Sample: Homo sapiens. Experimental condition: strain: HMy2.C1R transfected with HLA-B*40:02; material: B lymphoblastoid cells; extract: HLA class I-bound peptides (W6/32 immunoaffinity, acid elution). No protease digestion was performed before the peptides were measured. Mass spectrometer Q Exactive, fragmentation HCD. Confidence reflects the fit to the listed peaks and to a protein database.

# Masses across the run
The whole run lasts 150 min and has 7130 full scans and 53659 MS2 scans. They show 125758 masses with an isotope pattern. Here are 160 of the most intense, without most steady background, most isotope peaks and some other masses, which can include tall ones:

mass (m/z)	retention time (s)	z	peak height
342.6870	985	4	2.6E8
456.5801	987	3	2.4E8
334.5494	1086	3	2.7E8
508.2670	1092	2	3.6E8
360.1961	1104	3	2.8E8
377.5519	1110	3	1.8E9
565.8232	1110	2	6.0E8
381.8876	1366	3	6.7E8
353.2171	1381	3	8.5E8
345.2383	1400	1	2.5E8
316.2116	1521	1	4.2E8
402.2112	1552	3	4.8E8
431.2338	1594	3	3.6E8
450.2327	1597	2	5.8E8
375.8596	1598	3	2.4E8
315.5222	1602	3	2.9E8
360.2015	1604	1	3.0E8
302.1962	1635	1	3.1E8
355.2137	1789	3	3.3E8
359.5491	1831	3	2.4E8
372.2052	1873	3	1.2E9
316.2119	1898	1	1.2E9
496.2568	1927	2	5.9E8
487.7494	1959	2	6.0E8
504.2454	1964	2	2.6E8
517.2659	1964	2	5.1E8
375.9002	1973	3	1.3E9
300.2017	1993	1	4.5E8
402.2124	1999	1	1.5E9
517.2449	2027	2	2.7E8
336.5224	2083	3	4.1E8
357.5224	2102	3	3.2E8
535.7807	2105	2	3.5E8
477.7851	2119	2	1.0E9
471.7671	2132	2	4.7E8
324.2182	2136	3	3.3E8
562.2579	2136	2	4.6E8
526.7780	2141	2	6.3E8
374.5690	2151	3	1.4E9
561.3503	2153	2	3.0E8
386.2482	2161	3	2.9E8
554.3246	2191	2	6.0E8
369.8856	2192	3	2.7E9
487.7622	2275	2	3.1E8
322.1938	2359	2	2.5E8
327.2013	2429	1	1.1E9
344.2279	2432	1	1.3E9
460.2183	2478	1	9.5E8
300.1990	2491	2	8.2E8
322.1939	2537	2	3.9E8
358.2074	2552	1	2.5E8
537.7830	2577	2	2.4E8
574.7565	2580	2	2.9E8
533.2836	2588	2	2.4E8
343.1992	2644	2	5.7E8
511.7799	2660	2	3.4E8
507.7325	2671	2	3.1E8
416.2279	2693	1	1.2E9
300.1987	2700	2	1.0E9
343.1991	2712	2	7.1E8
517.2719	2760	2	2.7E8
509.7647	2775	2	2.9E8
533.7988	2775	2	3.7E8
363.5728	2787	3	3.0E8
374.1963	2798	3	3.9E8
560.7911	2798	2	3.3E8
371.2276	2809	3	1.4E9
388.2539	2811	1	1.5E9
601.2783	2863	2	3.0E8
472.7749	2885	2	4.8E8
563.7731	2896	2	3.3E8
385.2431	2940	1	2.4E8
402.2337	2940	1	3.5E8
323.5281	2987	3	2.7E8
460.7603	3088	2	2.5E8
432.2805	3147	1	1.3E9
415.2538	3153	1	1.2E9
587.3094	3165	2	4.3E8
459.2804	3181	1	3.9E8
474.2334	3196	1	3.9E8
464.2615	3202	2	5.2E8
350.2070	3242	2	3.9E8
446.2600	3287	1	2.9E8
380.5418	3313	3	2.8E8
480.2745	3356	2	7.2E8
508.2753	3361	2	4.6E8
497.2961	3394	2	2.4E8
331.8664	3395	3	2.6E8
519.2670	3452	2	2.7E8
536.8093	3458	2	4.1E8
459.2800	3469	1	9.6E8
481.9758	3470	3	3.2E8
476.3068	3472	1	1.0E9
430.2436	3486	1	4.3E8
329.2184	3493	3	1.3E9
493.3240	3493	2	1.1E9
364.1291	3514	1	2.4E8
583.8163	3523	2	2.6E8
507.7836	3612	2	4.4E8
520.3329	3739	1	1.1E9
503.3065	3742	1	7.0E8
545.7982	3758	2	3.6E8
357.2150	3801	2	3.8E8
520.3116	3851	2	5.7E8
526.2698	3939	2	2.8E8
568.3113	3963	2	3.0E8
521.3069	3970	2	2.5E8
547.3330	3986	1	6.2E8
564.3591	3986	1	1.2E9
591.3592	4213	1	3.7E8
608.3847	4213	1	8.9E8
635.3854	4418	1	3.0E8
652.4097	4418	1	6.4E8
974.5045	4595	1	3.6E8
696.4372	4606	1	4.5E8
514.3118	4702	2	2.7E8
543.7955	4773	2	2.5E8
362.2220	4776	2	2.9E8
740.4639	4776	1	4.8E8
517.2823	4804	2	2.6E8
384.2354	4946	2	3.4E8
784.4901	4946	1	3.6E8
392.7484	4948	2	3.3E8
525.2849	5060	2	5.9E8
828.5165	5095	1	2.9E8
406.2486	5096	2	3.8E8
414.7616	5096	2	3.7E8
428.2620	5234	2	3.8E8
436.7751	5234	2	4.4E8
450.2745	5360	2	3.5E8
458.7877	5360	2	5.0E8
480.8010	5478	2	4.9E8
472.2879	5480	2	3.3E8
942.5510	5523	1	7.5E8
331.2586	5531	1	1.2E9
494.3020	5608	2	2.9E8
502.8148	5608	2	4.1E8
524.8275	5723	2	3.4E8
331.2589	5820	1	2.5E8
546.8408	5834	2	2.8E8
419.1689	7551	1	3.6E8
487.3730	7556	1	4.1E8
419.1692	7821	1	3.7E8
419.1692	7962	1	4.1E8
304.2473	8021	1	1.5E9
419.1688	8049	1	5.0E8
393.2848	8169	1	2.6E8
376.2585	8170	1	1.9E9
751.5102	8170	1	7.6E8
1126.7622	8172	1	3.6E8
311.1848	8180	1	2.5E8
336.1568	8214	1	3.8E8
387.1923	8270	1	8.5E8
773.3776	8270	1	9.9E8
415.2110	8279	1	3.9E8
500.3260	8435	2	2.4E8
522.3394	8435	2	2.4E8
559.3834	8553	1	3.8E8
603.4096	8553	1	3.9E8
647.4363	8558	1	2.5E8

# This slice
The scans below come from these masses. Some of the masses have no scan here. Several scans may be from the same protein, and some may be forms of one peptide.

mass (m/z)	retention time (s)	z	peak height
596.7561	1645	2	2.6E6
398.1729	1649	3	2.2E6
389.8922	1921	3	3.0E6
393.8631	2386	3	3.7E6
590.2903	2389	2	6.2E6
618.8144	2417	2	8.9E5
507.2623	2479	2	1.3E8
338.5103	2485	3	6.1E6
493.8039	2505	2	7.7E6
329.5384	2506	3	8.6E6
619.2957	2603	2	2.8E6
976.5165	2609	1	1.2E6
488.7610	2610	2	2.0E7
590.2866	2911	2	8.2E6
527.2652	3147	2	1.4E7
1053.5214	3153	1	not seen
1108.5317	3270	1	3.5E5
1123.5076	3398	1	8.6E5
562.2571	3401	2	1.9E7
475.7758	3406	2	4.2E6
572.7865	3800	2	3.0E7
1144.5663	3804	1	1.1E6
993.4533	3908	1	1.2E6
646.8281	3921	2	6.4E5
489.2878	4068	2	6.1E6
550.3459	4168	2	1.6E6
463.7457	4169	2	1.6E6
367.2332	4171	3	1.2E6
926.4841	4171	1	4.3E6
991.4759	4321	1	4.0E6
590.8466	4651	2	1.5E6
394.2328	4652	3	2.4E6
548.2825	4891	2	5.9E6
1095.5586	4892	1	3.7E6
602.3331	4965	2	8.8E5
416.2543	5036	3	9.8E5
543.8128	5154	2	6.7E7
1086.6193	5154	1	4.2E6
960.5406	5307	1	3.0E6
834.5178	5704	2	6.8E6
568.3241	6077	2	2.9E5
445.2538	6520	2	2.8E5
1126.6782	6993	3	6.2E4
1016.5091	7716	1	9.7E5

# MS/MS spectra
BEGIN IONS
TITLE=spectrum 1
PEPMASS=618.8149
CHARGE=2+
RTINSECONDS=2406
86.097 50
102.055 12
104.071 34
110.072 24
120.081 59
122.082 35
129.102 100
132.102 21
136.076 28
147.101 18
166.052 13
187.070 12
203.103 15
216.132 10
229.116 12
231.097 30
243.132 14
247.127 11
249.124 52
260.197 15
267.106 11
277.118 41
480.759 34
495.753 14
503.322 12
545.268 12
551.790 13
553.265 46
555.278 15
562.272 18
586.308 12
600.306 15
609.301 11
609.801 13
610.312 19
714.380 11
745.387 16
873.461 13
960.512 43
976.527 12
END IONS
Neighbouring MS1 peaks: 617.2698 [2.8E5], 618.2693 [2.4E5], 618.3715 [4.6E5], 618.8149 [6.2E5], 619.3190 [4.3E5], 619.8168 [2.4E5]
Marked peaks:
mz,ion
132.102,y1+
247.127,y2+
745.387,y6+
960.512,y8+
480.759,y8++
277.118,b2+
495.753,b8++
553.265,b9++
229.116,y2-H2O+
249.124,a2+
609.801,precursor-H2O++
216.132,SK internal
86.097,immonium L/I
102.055,immonium E
120.081,immonium F
Leading candidate: FESKDRQVDL (prob. 90%)
From: E3 ubiquitin-protein ligase DTX3L (DTX3L, Q8TDB6)

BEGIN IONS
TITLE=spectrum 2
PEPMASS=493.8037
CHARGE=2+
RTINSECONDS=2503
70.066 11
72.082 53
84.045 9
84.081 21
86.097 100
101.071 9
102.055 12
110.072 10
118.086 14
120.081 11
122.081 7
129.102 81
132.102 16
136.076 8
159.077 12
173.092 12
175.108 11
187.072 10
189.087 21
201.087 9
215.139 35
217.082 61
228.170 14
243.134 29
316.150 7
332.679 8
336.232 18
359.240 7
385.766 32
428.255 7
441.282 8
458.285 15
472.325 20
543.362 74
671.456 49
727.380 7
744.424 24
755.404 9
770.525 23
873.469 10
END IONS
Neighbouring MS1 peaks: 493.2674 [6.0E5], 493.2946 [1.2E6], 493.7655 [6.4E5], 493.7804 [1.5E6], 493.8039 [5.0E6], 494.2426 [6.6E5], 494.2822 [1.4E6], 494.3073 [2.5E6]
Marked peaks:
mz,ion
359.240,y3+
472.325,y4+
543.362,y5+
671.456,y6+
336.232,y6++
770.525,y7+
385.766,y7++
217.082,b2+
316.150,b3+
441.282,y8-H2O++
189.087,a2+
228.170,VK internal
72.082,immonium V
84.045,immonium E-H2O
84.081,immonium K-NH3
86.097,immonium L/I
102.055,immonium E
Leading candidate: SEVKALIRA (prob. 99%)
From: Centromere/kinetochore protein zw10 homolog (ZW10, O43264)

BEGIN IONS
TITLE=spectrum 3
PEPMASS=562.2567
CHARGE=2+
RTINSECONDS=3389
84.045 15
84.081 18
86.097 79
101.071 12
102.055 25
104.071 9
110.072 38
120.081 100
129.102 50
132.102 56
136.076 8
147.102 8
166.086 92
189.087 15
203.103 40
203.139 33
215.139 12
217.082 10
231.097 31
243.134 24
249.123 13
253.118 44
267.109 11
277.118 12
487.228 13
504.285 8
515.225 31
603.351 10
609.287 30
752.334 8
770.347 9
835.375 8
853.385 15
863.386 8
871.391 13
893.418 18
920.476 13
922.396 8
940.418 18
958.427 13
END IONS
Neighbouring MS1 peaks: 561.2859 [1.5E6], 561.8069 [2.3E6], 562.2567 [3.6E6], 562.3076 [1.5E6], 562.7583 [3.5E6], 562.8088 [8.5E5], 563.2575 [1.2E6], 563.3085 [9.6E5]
Marked peaks:
mz,ion
166.086,y1+
253.118,y2+
609.287,y6+
893.418,y8+
231.097,b2+
515.225,b4+
770.347,b7+
871.391,b8+
958.427,b9+
752.334,b7-H2O+
853.385,b8-H2O+
940.418,b9-H2O+
203.103,a2+
487.228,a4+
189.087,TS internal
249.123,EF-CO internal
277.118,EF internal
84.045,immonium E-H2O
102.055,immonium E
110.072,immonium H
120.081,immonium F
Leading candidate: TEFHPGTTSF (prob. 99%)
From: Sodium-coupled neutral amino acid symporter 2 (SLC38A2, Q96QD8)

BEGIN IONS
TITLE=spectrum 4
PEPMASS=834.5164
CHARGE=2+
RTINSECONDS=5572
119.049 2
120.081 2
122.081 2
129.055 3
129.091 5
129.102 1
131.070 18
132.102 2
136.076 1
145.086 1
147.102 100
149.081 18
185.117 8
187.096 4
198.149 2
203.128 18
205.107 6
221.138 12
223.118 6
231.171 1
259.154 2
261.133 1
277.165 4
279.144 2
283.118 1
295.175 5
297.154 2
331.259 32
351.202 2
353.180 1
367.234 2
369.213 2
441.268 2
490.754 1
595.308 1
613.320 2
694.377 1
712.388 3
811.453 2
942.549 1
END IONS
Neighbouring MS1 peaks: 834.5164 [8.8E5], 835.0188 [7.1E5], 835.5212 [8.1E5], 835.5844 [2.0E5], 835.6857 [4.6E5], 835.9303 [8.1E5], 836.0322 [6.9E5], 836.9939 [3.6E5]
Marked peaks: no assignments
Leading candidate: not identified

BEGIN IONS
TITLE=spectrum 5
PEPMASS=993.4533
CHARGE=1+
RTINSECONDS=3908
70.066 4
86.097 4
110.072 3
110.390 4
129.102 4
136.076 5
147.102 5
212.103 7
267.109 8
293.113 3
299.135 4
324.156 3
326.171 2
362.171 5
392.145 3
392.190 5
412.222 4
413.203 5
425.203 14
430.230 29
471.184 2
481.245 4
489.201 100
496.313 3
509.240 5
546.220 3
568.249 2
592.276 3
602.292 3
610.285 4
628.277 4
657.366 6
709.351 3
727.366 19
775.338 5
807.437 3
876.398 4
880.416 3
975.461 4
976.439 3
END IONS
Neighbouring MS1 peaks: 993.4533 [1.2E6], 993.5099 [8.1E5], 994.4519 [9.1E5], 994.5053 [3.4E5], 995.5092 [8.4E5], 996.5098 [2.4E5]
Marked peaks:
mz,ion
430.230,y4+
775.338,b7+
412.222,y4-H2O+
413.203,y4-NH3+
546.220,b5-H2O+
975.461,precursor-H2O+
976.439,precursor-NH3+
70.066,immonium P
86.097,immonium L/I
Leading candidate: EEFGTPNSL (prob. 90%)
From: BTB/POZ domain-containing protein 7 (BTBD7, Q9P203)

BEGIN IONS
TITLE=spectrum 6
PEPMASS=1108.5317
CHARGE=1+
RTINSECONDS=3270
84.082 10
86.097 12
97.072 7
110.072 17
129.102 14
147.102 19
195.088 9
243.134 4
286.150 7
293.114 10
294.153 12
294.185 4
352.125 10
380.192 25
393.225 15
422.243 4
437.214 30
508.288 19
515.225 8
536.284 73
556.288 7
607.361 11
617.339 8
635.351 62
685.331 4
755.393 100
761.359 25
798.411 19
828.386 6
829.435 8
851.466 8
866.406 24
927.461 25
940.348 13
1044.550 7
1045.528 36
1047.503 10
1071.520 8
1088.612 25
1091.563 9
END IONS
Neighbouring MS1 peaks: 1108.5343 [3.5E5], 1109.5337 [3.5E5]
Marked peaks:
mz,ion
866.406,y7+
243.134,b2+
380.192,b3+
437.214,b4+
536.284,b5+
635.351,b6+
798.411,b7+
927.461,b8+
293.114,y2-H2O+
617.339,b6-H2O+
508.288,a5+
607.361,a6+
195.088,HG internal
393.225,HGVV internal
86.097,immonium L/I
110.072,immonium H
Leading candidate: LEHGVVYEY (prob. 99%)
From: Phosphatidylinositol 3,4,5-trisphosphate-dependent Rac exchanger 1 protein (PREX1, Q8TCU6)

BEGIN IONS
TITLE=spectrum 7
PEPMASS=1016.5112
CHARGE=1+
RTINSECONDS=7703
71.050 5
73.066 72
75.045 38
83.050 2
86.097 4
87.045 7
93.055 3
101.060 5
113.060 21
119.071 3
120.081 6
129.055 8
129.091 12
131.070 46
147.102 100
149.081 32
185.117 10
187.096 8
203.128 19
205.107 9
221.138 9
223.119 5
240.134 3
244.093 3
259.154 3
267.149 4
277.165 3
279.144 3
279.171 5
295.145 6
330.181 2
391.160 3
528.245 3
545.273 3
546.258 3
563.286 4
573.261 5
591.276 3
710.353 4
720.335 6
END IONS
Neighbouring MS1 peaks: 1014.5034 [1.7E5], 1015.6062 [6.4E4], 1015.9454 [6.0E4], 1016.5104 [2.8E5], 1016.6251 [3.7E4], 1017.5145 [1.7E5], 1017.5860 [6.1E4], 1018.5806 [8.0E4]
Marked peaks:
mz,ion
279.171,y2+
244.093,b3+
391.160,b4+
720.335,b7-H2O+
86.097,immonium L/I
120.081,immonium F
Leading candidate: ADGFALYFL (prob. 60%); else GEGSLFFFL (prob. 20%)
Different peptides fit this precursor.

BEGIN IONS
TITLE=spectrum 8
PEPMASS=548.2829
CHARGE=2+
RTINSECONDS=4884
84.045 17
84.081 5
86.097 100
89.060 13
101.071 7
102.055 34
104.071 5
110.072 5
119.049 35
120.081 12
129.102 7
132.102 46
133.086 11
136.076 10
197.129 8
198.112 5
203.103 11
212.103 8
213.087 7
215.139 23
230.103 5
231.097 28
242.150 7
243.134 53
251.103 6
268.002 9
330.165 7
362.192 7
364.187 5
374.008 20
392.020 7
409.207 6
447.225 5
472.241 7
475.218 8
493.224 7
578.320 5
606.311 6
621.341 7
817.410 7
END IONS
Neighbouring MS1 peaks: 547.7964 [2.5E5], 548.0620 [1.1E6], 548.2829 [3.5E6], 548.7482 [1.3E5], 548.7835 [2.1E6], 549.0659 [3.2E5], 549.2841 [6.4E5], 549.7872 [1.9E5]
Marked peaks:
mz,ion
132.102,y1+
362.192,y3+
243.134,b2+
330.165,b3+
493.224,b4+
606.311,b5+
472.241,y4-H2O+
475.218,b4-H2O+
817.410,b7-H2O+
215.139,a2+
578.320,a5+
203.103,TE-CO internal
213.087,TE-H2O internal
231.097,TE internal
242.150,LQ internal
251.103,SY internal
364.187,SYL internal
84.045,immonium E-H2O
86.097,immonium L/I
101.071,immonium Q
102.055,immonium E
136.076,immonium Y
Leading candidate: LESYLQTEL (prob. 99%)
From: Centromere/kinetochore protein zw10 homolog (ZW10, O43264)

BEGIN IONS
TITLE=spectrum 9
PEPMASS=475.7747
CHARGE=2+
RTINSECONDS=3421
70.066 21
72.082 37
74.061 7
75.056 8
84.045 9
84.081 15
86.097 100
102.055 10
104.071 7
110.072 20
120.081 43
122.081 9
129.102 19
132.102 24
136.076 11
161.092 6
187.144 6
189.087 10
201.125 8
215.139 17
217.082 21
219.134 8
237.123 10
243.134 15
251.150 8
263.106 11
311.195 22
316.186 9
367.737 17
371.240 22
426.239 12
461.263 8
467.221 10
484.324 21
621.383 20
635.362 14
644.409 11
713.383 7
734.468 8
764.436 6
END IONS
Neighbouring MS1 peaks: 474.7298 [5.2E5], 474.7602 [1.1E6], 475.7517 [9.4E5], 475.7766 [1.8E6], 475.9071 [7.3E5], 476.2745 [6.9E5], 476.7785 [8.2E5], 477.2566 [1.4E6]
Marked peaks:
mz,ion
371.240,y3+
484.324,y4+
621.383,y5+
311.195,y5++
734.468,y6+
367.737,y6++
217.082,b2+
467.221,b4+
189.087,a2+
215.139,EL-CO internal
243.134,EL internal
251.150,LH internal
70.066,immonium P
72.082,immonium V
84.045,immonium E-H2O
86.097,immonium L/I
102.055,immonium E
110.072,immonium H
Leading candidate: SELHLPRV (prob. 50%); else SELHIPRV (prob. 50%)
The I/L forms fit the peaks equally well.
From: Ubiquitin carboxyl-terminal hydrolase 42 (USP42, Q9H9J4) (or a close relative)

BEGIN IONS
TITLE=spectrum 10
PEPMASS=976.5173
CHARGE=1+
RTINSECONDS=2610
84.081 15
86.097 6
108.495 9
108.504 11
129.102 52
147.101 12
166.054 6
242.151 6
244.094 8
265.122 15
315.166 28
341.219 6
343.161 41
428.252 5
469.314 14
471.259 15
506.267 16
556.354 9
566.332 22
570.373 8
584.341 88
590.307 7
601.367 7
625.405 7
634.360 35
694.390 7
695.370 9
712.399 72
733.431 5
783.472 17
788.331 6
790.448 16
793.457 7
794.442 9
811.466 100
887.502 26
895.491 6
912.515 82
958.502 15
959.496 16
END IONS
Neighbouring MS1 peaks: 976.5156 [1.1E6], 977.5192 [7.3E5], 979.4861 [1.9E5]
Marked peaks:
mz,ion
166.054,y1+
265.122,y2+
506.267,y4+
634.360,y5+
733.431,y6+
790.448,y7+
244.094,b3+
343.161,b4+
471.259,b5+
584.341,b6+
712.399,b7+
811.466,b8+
566.332,b6-H2O+
694.390,b7-H2O+
695.370,b7-NH3+
793.457,b8-H2O+
794.442,b8-NH3+
315.166,a4+
783.472,a8+
912.515,precursor-CH4SO+
958.502,precursor-H2O+
959.496,precursor-NH3+
242.151,LQ internal
341.219,LQV internal
469.314,VKLQ internal
84.081,immonium K-NH3
86.097,immonium L/I
Leading candidate: GEGVKLQVM(ox) (prob. 99%)
From: Lysine--tRNA ligase (KARS1, Q15046)

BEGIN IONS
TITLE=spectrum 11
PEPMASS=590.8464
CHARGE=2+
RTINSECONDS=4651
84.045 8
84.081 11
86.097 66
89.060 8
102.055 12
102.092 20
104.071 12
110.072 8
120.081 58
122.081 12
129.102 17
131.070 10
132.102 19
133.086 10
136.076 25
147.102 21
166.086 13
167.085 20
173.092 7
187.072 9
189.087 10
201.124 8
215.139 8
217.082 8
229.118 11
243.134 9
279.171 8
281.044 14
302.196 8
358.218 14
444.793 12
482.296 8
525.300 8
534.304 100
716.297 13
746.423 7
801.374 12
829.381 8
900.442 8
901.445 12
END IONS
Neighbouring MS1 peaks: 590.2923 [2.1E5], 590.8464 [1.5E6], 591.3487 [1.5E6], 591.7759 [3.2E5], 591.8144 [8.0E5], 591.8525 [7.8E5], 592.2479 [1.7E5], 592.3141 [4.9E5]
Marked peaks:
mz,ion
132.102,y1+
444.793,y7++
746.423,b6+
525.300,b8++
84.045,immonium E-H2O
86.097,immonium L/I
102.055,immonium E
120.081,immonium F
136.076,immonium Y
Leading candidate: YERAIIFRL (prob. 60%)
From: Stomatin (STOM, P27105), if the peptide is right

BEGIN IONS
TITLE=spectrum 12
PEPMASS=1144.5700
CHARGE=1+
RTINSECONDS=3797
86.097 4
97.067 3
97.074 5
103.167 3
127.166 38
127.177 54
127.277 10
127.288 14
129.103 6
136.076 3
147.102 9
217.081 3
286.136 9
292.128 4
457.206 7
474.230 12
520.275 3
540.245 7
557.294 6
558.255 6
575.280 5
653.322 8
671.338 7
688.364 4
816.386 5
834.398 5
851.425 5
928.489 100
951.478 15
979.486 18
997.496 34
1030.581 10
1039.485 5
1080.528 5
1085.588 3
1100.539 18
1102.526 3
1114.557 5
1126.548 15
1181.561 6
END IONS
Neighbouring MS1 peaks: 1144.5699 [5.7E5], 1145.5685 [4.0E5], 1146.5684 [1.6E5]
Marked peaks:
mz,ion
457.206,y3+
671.338,y5+
928.489,y7+
217.081,b2+
474.230,b4+
575.280,b5+
688.364,b6+
851.425,b7+
979.486,b8+
653.322,y5-H2O+
558.255,b5-NH3+
834.398,b7-NH3+
1126.548,precursor-H2O+
292.128,YQ internal
86.097,immonium L/I
136.076,immonium Y
Leading candidate: SETRTIYQF (prob. 99%)
From: Tyrosine-protein phosphatase non-receptor type 22 (PTPN22, Q9Y2R2)

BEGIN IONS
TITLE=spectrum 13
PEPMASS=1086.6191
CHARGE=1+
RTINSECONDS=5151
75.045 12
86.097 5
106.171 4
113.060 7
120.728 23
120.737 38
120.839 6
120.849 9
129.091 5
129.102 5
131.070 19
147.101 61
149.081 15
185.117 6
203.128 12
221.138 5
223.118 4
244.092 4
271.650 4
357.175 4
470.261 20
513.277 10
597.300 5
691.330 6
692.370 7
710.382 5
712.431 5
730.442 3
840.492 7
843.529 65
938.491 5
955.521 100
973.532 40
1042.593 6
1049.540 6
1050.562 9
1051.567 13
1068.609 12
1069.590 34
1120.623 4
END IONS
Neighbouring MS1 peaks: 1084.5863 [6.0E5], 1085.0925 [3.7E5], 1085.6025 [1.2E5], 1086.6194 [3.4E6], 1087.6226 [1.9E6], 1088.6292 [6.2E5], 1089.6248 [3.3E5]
Marked peaks:
mz,ion
730.442,y6+
843.529,y7+
244.092,b2+
357.175,b3+
513.277,b4+
840.492,b7+
955.521,b8+
712.431,y6-H2O+
597.300,b5-NH3+
710.382,b6-NH3+
938.491,b8-NH3+
1068.609,precursor-H2O+
1069.590,precursor-NH3+
86.097,immonium L/I
Leading candidate: NEIRTLIDL (prob. 98%)
From: Helicase-like transcription factor (HLTF, Q14527)

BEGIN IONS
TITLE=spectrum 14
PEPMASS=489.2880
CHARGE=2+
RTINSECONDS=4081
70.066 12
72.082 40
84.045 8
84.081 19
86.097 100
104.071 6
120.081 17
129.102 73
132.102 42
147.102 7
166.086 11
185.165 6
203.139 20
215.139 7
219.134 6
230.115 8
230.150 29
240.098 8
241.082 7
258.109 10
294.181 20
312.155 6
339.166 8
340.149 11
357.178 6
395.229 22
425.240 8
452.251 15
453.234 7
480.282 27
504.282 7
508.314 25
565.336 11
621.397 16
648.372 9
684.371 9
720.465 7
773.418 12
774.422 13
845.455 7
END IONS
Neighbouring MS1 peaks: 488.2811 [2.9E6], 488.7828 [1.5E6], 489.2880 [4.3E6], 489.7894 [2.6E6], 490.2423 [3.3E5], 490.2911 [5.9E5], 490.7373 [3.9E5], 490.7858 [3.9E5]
Marked peaks:
mz,ion
166.086,y1+
294.181,y2+
395.229,y3+
508.314,y4+
621.397,y5+
720.465,y6+
258.109,b2+
357.178,b3+
240.098,b2-H2O+
241.082,b2-NH3+
339.166,b3-H2O+
340.149,b3-NH3+
452.251,b4-H2O+
453.234,b4-NH3+
565.336,b5-H2O+
230.115,a2+
480.282,precursor-H2O++
215.139,IT internal
230.150,TK internal
72.082,immonium V
84.045,immonium E-H2O
84.081,immonium K-NH3
86.097,immonium L/I
120.081,immonium F
Leading candidate: QEVIITKF (prob. 99%)
From: Helicase-like transcription factor (HLTF, Q14527)

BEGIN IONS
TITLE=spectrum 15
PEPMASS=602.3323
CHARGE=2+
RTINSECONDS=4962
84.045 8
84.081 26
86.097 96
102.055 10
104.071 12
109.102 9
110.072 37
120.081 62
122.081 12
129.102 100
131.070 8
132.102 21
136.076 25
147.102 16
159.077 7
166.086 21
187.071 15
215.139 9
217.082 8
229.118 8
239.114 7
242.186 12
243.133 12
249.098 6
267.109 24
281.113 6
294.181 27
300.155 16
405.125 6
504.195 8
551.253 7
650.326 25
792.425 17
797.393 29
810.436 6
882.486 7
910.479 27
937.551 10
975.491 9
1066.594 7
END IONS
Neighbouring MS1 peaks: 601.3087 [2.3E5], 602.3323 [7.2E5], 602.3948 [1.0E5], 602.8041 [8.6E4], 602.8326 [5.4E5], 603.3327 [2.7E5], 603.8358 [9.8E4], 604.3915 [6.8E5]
Marked peaks:
mz,ion
166.086,y1+
294.181,y2+
937.551,y8+
1066.594,y9+
267.109,b2+
551.253,b5+
650.326,b6+
797.393,b7+
910.479,b8+
249.098,b2-H2O+
239.114,a2+
882.486,a8+
215.139,EL-CO internal
242.186,LK internal
243.133,EL internal
300.155,ELG internal
84.045,immonium E-H2O
84.081,immonium K-NH3
86.097,immonium L/I
102.055,immonium E
110.072,immonium H
120.081,immonium F
Leading candidate: HELGNVFLKF (prob. 99%)
From: Phosphatidylinositol 3,4,5-trisphosphate-dependent Rac exchanger 1 protein (PREX1, Q8TCU6)

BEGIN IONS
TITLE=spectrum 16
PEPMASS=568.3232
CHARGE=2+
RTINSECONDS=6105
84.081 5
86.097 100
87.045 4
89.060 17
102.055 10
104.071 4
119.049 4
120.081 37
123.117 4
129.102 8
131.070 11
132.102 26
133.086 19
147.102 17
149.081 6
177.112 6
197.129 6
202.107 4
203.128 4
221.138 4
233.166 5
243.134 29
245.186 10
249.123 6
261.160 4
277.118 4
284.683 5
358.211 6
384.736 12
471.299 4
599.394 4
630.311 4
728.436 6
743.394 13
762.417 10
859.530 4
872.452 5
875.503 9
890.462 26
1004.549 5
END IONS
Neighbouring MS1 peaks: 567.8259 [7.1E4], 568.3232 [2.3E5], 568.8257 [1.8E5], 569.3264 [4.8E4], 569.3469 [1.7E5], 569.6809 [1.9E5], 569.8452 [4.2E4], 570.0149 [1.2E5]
Marked peaks:
mz,ion
132.102,y1+
859.530,y7+
277.118,b2+
762.417,b6+
875.503,b7+
1004.549,b8+
243.134,y2-H2O+
249.123,a2+
233.166,LF-CO internal
261.160,LF internal
358.211,PLF internal
471.299,PLFL internal
84.081,immonium K-NH3
86.097,immonium L/I
102.055,immonium E
120.081,immonium F
Leading candidate: FEKPLFLEL (prob. 98%)
From: Patatin-like phospholipase domain-containing protein 6 (PNPLA6, Q8IY17) (or a close relative)

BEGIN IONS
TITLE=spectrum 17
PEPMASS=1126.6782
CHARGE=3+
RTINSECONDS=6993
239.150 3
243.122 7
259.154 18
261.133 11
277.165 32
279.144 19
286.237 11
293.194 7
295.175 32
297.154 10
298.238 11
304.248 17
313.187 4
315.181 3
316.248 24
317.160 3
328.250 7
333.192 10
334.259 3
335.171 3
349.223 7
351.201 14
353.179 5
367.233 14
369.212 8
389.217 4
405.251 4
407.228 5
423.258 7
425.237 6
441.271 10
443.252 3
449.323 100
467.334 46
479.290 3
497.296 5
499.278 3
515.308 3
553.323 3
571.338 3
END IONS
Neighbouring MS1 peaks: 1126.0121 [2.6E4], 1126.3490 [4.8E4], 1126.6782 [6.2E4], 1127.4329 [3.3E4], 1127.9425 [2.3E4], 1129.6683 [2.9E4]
Marked peaks: no assignments
Leading candidate: unidentified

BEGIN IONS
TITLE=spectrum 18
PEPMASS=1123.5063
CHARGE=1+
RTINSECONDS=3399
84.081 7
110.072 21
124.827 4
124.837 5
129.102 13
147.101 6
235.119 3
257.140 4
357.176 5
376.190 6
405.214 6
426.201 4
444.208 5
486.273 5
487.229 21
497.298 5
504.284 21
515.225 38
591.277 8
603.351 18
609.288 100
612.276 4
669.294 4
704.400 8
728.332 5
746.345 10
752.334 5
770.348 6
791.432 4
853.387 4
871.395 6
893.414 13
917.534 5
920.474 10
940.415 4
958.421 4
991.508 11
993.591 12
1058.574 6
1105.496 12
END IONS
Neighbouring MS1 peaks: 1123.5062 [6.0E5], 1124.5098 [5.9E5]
The same neutral mass as scan 3, at another charge and at about the same time. The peaks in common include scan 3's b4+, b7+, b8+, b9+, y6+ and y8+.
Marked peaks:
mz,ion
609.288,y6+
746.345,y7+
893.414,y8+
515.225,b4+
612.276,b5+
669.294,b6+
770.348,b7+
871.395,b8+
958.421,b9+
591.277,y6-H2O+
728.332,y7-H2O+
752.334,b7-H2O+
853.387,b8-H2O+
940.415,b9-H2O+
487.229,a4+
1105.496,precursor-H2O+
235.119,HP internal
357.176,PGTT internal
444.208,PGTTS internal
110.072,immonium H
Leading candidate: TEFHPGTTSF (prob. 99%)
From: Sodium-coupled neutral amino acid symporter 2 (SLC38A2, Q96QD8)

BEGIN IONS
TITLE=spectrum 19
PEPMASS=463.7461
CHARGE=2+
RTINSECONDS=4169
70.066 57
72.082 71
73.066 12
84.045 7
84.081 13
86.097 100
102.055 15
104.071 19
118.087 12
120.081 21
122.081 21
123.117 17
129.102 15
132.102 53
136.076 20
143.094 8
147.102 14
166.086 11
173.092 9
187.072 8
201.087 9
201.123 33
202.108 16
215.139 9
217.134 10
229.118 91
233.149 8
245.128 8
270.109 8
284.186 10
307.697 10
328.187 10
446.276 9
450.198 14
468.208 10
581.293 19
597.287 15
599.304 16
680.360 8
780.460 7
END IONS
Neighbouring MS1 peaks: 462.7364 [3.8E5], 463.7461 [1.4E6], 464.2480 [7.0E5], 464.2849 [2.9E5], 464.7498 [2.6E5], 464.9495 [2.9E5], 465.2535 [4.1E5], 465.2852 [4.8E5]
Marked peaks:
mz,ion
132.102,y1+
233.149,y2+
599.304,y6+
229.118,b2+
328.187,b3+
597.287,b6+
215.139,y2-H2O+
581.293,y6-H2O+
680.360,y7-H2O+
201.123,a2+
270.109,PDG internal
468.208,PDGPT internal
70.066,immonium P
72.082,immonium V
84.045,immonium E-H2O
86.097,immonium L/I
102.055,immonium E
Leading candidate: VEVPDGPTL (prob. 99%)
From: Cytosolic carboxypeptidase 1 (AGTPBP1, Q9UPW5)

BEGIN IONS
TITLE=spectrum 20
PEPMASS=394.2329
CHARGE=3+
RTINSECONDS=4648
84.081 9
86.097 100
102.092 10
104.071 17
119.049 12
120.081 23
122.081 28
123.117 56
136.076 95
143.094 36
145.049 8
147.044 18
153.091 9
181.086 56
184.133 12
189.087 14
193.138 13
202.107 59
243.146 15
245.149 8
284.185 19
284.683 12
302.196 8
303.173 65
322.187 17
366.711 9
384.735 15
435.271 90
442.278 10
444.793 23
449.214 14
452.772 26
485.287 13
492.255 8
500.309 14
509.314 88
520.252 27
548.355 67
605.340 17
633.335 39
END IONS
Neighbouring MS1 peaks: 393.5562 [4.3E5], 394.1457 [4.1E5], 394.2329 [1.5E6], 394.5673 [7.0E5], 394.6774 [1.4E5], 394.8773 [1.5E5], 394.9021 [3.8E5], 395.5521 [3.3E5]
Marked peaks:
mz,ion
435.271,y3+
548.355,y4+
444.793,y7++
509.314,y8++
449.214,b3+
520.252,b4+
633.335,b5+
500.309,y8-H2O++
492.255,a4+
605.340,a5+
86.097,immonium L/I
120.081,immonium F
136.076,immonium Y
Leading candidate: YERAIIFRL (prob. 99%)
From: Stomatin (STOM, P27105)

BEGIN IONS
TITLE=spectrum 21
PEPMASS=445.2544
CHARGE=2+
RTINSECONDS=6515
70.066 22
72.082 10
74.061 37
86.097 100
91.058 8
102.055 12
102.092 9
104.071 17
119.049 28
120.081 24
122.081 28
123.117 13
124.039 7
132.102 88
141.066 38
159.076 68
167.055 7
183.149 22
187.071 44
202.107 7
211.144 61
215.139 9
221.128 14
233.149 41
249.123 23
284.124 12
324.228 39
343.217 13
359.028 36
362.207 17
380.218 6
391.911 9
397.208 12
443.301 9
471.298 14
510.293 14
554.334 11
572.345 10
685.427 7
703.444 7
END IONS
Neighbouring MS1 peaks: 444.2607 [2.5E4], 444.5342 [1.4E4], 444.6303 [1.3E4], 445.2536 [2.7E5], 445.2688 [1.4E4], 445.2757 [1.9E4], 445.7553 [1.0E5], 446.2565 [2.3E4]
Marked peaks:
mz,ion
132.102,y1+
233.149,y2+
380.218,y3+
703.444,y6+
187.071,b2+
284.124,b3+
397.208,b4+
510.293,b5+
215.139,y2-H2O+
362.207,y3-H2O+
685.427,y6-H2O+
159.076,a2+
183.149,PL-CO internal
211.144,PL internal
221.128,FT-CO internal
249.123,FT internal
324.228,PLI internal
471.298,PLIF internal
572.345,PLIFT internal
70.066,immonium P
74.061,immonium T
86.097,immonium L/I
102.055,immonium E
120.081,immonium F
Leading candidate: GEPLIFTL (prob. 99%)
From: Patatin-like phospholipase domain-containing protein 6 (PNPLA6, Q8IY17)

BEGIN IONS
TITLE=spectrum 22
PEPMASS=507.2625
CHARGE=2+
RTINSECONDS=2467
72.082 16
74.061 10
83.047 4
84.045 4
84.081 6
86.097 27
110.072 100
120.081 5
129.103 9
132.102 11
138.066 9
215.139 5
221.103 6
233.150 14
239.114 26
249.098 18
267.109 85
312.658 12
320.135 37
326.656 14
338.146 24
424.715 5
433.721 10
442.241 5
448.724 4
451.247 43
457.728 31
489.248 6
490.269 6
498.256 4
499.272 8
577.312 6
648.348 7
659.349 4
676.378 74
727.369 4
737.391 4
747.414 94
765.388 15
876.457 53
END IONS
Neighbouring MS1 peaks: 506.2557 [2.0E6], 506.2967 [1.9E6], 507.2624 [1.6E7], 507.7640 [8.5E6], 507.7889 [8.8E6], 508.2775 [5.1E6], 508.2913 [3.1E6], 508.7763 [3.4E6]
Marked peaks:
mz,ion
676.378,y6+
747.414,y7+
876.457,y8+
267.109,b2+
338.146,b3+
448.724,b8++
659.349,y6-NH3+
249.098,b2-H2O+
320.135,b3-H2O+
239.114,a2+
498.256,precursor-H2O++
72.082,immonium V
74.061,immonium T
84.045,immonium E-H2O
110.072,immonium H
120.081,immonium F
Leading candidate: HEAPGTFRV (prob. 99%)
From: E3 ubiquitin-protein ligase DTX3L (DTX3L, Q8TDB6)

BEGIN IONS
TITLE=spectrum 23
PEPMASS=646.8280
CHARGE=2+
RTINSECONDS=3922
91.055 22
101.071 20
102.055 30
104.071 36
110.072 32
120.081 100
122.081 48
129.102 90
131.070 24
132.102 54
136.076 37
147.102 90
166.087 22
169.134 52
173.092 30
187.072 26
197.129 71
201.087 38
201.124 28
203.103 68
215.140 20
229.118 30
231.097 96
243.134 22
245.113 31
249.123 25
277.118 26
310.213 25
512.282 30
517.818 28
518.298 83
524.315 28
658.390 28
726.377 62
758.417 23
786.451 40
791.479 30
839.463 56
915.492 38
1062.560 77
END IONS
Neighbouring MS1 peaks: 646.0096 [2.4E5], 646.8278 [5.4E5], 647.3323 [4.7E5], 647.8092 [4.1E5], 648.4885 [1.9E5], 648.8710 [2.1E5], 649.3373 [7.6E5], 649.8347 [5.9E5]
Marked peaks:
mz,ion
132.102,y1+
658.390,y5+
786.451,y6+
915.492,y7+
1062.560,y8+
231.097,b2+
203.103,a2+
101.071,immonium Q
102.055,immonium E
120.081,immonium F
Leading candidate: TEFEQQERLL (prob. 99%)
From: Protein Spindly (SPDL1, Q96EA4)

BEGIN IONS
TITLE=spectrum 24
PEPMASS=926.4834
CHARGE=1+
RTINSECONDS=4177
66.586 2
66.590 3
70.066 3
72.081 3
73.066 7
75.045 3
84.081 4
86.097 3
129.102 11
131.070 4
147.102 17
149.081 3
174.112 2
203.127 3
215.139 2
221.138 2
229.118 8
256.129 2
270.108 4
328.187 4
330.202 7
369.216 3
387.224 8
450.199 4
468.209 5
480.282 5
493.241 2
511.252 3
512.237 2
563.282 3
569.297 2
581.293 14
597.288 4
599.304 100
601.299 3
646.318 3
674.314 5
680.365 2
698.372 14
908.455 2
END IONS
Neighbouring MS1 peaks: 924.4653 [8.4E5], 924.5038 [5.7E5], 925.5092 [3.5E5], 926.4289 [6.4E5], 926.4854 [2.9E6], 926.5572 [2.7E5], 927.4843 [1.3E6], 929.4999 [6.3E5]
Same neutral mass as scan 19, at another charge and at about the same time. The peaks in common include that scan's b2+, b3+, b6+ and y6+.
Marked peaks:
mz,ion
330.202,y3+
387.224,y4+
599.304,y6+
698.372,y7+
229.118,b2+
328.187,b3+
597.288,b6+
215.139,y2-H2O+
369.216,y4-H2O+
581.293,y6-H2O+
680.365,y7-H2O+
256.129,GPT internal
270.108,PDG internal
468.209,PDGPT internal
70.066,immonium P
72.081,immonium V
86.097,immonium L/I
Leading candidate: VEVPDGPTL (prob. 99%)
From: Cytosolic carboxypeptidase 1 (AGTPBP1, Q9UPW5)

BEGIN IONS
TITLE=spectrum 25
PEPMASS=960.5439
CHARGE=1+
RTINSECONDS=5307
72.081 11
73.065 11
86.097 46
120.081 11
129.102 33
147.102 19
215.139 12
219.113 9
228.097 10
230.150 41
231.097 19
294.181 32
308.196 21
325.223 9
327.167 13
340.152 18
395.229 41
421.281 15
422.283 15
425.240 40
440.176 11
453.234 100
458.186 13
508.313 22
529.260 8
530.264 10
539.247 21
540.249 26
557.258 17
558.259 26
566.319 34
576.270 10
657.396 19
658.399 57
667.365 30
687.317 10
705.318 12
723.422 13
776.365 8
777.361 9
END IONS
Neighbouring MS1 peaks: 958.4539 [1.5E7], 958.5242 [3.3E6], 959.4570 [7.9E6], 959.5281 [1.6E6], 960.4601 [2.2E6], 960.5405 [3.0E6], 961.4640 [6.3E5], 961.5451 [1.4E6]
Relative to scan 14, this peptide measures about 17.02 Da lighter. Recurring here: that scan's y2+, y3+ and y4+. Moved by the same mass: that scan's b3+ to 340.152.
Marked peaks:
mz,ion
294.181,y2+
395.229,y3+
508.313,y4+
340.152,b3+
453.234,b4+
566.319,b5+
667.365,b6+
425.240,a4+
72.081,immonium V
86.097,immonium L/I
120.081,immonium F
Leading candidate: (pyro)-QEVIITKF (prob. 98%)
From: Helicase-like transcription factor (HLTF, Q14527)

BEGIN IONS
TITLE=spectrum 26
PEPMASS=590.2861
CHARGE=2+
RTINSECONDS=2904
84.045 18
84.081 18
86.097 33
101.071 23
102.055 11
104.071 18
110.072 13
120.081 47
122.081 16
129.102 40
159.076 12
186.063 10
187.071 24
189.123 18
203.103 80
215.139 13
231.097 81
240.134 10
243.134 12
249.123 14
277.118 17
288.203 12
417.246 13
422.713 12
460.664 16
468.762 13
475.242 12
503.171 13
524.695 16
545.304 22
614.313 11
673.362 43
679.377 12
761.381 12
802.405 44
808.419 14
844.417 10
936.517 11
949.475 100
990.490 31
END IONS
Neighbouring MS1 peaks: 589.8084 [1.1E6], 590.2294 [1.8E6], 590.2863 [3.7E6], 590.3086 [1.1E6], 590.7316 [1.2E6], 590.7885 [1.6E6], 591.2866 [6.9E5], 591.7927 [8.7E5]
Compared with scan 23, this peptide measures about 113.08 Da lighter. The peaks in common include that scan's b2+. Shifted by that mass: scan 23's y5+ to 545.304 (y4+ here), y6+ to 673.362 (y5+ here), y7+ to 802.405 (y6+ here), y8+ to 949.475 (y7+ here).
Marked peaks:
mz,ion
288.203,y2+
417.246,y3+
545.304,y4+
673.362,y5+
802.405,y6+
949.475,y7+
475.242,y7++
231.097,b2+
203.103,a2+
249.123,EF-CO internal
277.118,EF internal
84.045,immonium E-H2O
86.097,immonium L/I
101.071,immonium Q
102.055,immonium E
120.081,immonium F
Leading candidate: TEFEQQERL (prob. 99%)
From: Protein Spindly (SPDL1, Q96EA4)

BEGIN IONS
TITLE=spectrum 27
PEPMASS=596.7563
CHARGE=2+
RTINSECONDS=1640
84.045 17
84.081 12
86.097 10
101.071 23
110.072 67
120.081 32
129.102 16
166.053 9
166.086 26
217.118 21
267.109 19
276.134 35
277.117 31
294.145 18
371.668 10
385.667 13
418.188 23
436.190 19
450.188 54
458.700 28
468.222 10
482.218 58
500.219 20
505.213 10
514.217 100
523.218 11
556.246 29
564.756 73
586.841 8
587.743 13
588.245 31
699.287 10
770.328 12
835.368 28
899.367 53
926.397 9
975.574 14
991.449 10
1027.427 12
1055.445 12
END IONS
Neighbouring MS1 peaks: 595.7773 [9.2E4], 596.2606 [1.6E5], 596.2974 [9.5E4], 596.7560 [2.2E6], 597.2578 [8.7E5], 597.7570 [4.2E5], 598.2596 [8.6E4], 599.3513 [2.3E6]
Marked peaks:
mz,ion
166.086,y1+
294.145,y2+
926.397,y7+
1055.445,y8+
267.109,b2+
699.287,b5+
770.328,b6+
385.667,b6++
899.367,b7+
450.188,b7++
1027.427,b8+
514.217,b8++
276.134,y2-H2O+
277.117,y2-NH3+
991.449,y8-CH4SO+
835.368,b7-CH4SO+
505.213,b8-H2O++
564.756,precursor-CH4SO++
588.245,precursor-NH3++
84.045,immonium E-H2O
101.071,immonium Q
110.072,immonium H
120.081,immonium F
Leading candidate: HEREM(ox)AEQF (prob. 99%)
From: FAS-associated factor 1 (FAF1, Q9UNN5)

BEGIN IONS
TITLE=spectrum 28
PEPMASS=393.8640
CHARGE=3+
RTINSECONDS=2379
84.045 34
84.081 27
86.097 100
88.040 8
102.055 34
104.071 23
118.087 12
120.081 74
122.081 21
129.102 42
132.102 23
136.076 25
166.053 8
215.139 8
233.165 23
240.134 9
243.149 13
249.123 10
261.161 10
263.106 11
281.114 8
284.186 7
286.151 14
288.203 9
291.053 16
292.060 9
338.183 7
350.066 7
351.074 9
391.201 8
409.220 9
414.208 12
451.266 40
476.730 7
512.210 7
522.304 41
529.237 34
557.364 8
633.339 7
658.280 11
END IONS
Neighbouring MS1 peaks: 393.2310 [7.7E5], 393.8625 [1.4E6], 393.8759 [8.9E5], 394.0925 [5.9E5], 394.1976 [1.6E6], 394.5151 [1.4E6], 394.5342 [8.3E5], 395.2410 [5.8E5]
Marked peaks:
mz,ion
132.102,y1+
288.203,y2+
451.266,y3+
522.304,y4+
286.151,b2+
414.208,b3+
529.237,b4+
658.280,b5+
633.339,y5-H2O+
512.210,b4-NH3+
84.045,immonium E-H2O
86.097,immonium L/I
88.040,immonium D
102.055,immonium E
136.076,immonium Y
Leading candidate: REQDEAYRL (prob. 99%)
From: FAS-associated factor 1 (FAF1, Q9UNN5)

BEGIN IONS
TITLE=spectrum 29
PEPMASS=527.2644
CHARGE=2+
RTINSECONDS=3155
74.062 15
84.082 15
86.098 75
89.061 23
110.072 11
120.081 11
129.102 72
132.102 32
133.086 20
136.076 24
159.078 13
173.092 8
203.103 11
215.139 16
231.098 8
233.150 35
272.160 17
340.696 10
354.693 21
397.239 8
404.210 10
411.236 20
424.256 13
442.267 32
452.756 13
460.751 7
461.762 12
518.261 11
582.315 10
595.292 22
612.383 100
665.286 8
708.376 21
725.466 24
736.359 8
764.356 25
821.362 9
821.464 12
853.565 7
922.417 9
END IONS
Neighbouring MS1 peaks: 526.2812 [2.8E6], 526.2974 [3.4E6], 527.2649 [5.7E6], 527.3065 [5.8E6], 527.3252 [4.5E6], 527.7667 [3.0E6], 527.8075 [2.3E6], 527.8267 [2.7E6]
Marked peaks:
mz,ion
132.102,y1+
233.150,y2+
231.098,b2+
665.286,b5+
764.356,b6+
215.139,y2-H2O+
272.160,y3-H2O+
203.103,a2+
736.359,a6+
518.261,precursor-H2O++
86.098,immonium L/I
136.076,immonium Y
Leading candidate: TERDYVGTL (prob. 99%)
From: Phosphatidylinositol 3,4,5-trisphosphate-dependent Rac exchanger 1 protein (PREX1, Q8TCU6) (or a close relative)

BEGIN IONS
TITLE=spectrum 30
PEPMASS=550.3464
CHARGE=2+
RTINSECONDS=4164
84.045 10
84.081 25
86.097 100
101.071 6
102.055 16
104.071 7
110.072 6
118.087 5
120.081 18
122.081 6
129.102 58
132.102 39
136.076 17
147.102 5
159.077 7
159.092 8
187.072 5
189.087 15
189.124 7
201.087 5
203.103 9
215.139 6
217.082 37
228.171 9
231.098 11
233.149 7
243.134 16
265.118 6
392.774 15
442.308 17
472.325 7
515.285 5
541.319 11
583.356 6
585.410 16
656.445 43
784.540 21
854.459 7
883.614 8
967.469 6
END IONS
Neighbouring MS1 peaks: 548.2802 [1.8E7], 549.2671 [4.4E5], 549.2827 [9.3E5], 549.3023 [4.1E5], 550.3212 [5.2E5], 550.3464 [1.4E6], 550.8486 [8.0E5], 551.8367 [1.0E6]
Relative to scan 2, this peptide measures about 113.09 Da heavier. The peaks in common include that scan's b2+. Moved by the same mass, divided by the ion's charge: scan 2's y3+ to 472.325 (y4+ here), y4+ to 585.410 (y5+ here), y5+ to 656.445 (y6+ here), y6+ to 784.540 (y7+ here), y6++ to 392.774 (y7++ here).
Marked peaks:
mz,ion
132.102,y1+
472.325,y4+
585.410,y5+
656.445,y6+
784.540,y7+
392.774,y7++
883.614,y8+
442.308,y8++
217.082,b2+
515.285,b5+
189.087,a2+
228.171,VK internal
84.045,immonium E-H2O
84.081,immonium K-NH3
86.097,immonium L/I
102.055,immonium E
Leading candidate: SEVKALIRAL (prob. 99%)
From: Centromere/kinetochore protein zw10 homolog (ZW10, O43264)

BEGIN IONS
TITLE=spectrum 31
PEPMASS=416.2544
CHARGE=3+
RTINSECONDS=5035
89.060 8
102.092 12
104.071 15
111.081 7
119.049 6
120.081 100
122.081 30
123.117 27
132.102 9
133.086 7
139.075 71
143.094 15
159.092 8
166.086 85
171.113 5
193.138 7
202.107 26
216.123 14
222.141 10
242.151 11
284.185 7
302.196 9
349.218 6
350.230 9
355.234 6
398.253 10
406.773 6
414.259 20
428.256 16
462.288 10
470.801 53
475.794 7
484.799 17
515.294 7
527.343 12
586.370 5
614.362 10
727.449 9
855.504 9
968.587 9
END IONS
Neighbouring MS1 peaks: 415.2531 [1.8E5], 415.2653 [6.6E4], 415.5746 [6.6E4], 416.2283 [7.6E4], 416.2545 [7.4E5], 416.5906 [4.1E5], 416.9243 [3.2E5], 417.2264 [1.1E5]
Marked peaks:
mz,ion
166.086,y1+
515.294,b4+
614.362,b5+
727.449,b6+
855.504,b8+
428.256,b8++
968.587,b9+
484.799,b9++
475.794,b9-H2O++
586.370,a5+
242.151,LGA internal
355.234,LGAL internal
120.081,immonium F
Leading candidate: RETKVLGALLF (prob. 95%)
From: Trafficking protein particle complex subunit 5 (TRAPPC5, Q8IUR0)

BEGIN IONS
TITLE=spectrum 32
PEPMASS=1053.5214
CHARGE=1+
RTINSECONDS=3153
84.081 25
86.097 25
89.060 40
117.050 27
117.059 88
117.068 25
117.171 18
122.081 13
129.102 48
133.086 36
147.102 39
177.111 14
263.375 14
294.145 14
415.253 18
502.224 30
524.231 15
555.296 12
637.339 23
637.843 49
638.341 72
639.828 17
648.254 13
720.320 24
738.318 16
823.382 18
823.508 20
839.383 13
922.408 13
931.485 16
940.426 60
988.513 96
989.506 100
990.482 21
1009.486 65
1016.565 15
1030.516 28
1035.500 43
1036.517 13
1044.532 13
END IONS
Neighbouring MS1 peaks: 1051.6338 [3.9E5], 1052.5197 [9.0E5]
Marked peaks:
mz,ion
502.224,b4+
922.408,b8+
648.254,b5-NH3+
1035.500,precursor-H2O+
86.097,immonium L/I
Leading candidate: TERDYVGTL (prob. 90%)
From: Phosphatidylinositol 3,4,5-trisphosphate-dependent Rac exchanger 1 protein (PREX1, Q8TCU6) (or a close relative)

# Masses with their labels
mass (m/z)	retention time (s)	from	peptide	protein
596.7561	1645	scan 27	HEREM(ox)AEQF	FAF1
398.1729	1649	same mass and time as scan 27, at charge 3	HEREM(ox)AEQF	FAF1
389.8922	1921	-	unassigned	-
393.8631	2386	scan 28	REQDEAYRL	FAF1
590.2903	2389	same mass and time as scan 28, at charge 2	REQDEAYRL	FAF1
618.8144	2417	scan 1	FESKDRQVDL	DTX3L
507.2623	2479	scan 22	HEAPGTFRV	DTX3L
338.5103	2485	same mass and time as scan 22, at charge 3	HEAPGTFRV	DTX3L
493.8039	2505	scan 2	SEVKALIRA	ZW10
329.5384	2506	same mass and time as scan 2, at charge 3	SEVKALIRA	ZW10
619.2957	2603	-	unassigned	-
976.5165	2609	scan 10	GEGVKLQVM(ox)	KARS1
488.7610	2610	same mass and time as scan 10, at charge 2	GEGVKLQVM(ox)	KARS1
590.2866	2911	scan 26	TEFEQQERL	SPDL1
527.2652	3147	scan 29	TERDYVGTL	PREX1 (or a close relative)
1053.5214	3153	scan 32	TERDYVGTL	PREX1 (or a close relative)
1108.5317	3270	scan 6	LEHGVVYEY	PREX1
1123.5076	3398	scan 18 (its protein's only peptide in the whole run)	TEFHPGTTSF	SLC38A2 (rests on one peptide)
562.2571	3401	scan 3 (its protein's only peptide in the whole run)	TEFHPGTTSF	SLC38A2 (rests on one peptide)
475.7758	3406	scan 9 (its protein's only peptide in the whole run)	SELHLPRV (I or L uncertain)	USP42 (or a close relative) (rests on one peptide)
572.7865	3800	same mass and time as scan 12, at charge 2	SETRTIYQF	PTPN22
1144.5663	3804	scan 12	SETRTIYQF	PTPN22
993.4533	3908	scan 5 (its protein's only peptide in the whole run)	EEFGTPNSL	BTBD7 (rests on one peptide)
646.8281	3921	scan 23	TEFEQQERLL	SPDL1
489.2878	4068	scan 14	QEVIITKF	HLTF
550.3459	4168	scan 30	SEVKALIRAL	ZW10
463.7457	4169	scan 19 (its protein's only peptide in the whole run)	VEVPDGPTL	AGTPBP1 (rests on one peptide)
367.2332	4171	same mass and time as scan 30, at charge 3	SEVKALIRAL	ZW10
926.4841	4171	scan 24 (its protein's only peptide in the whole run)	VEVPDGPTL	AGTPBP1 (rests on one peptide)
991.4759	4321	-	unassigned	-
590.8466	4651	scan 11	YERAIIFRL (uncertain)	STOM, if the peptide is right
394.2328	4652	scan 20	YERAIIFRL	STOM
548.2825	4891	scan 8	LESYLQTEL	ZW10
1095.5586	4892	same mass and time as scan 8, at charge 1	LESYLQTEL	ZW10
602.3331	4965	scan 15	HELGNVFLKF	PREX1
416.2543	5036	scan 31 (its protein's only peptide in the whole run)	RETKVLGALLF	TRAPPC5 (rests on one peptide)
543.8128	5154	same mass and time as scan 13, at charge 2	NEIRTLIDL	HLTF
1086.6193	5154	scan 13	NEIRTLIDL	HLTF
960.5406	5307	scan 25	(pyro)-QEVIITKF	HLTF
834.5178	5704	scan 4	unassigned	-
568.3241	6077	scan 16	FEKPLFLEL	PNPLA6 (or a close relative)
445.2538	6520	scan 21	GEPLIFTL	PNPLA6
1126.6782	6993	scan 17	unassigned	-
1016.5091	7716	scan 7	ADGFALYFL (uncertain)	-

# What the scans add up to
- Scans 1 and 22: 2 peptides of E3 ubiquitin-protein ligase DTX3L (DTX3L, Q8TDB6). These scans cover residues 48-56 and 420-429 of its 740 residues.
- Scans 2, 8 and 30: 3 peptides of Centromere/kinetochore protein zw10 homolog (ZW10, O43264). These scans cover residues 198-206 and 755-764 of its 779 residues.
- Scans 6, 15, 29 and 32: 3 peptides of Phosphatidylinositol 3,4,5-trisphosphate-dependent Rac exchanger 1 protein (PREX1, Q8TCU6). These scans cover residues 60-68, 129-138 and 851-859 of its 1659 residues. 1 of the peptides could also come from a close relative.
- Scans 13, 14 and 25: 2 peptides of Helicase-like transcription factor (HLTF, Q14527). These scans cover residues 953-960 and 1001-1009 of its 1009 residues.
- Scans 16 and 21: 2 peptides of Patatin-like phospholipase domain-containing protein 6 (PNPLA6, Q8IY17). These scans cover residues 199-207 and 589-596 of its 1375 residues. 1 of the peptides could also come from a close relative.
- Scans 23 and 26: 2 peptides of Protein Spindly (SPDL1, Q96EA4). These scans cover residues 311-320 of its 605 residues.
- Scans 27 and 28: 2 peptides of FAS-associated factor 1 (FAF1, Q9UNN5). These scans cover residues 509-517 and 529-537 of its 650 residues.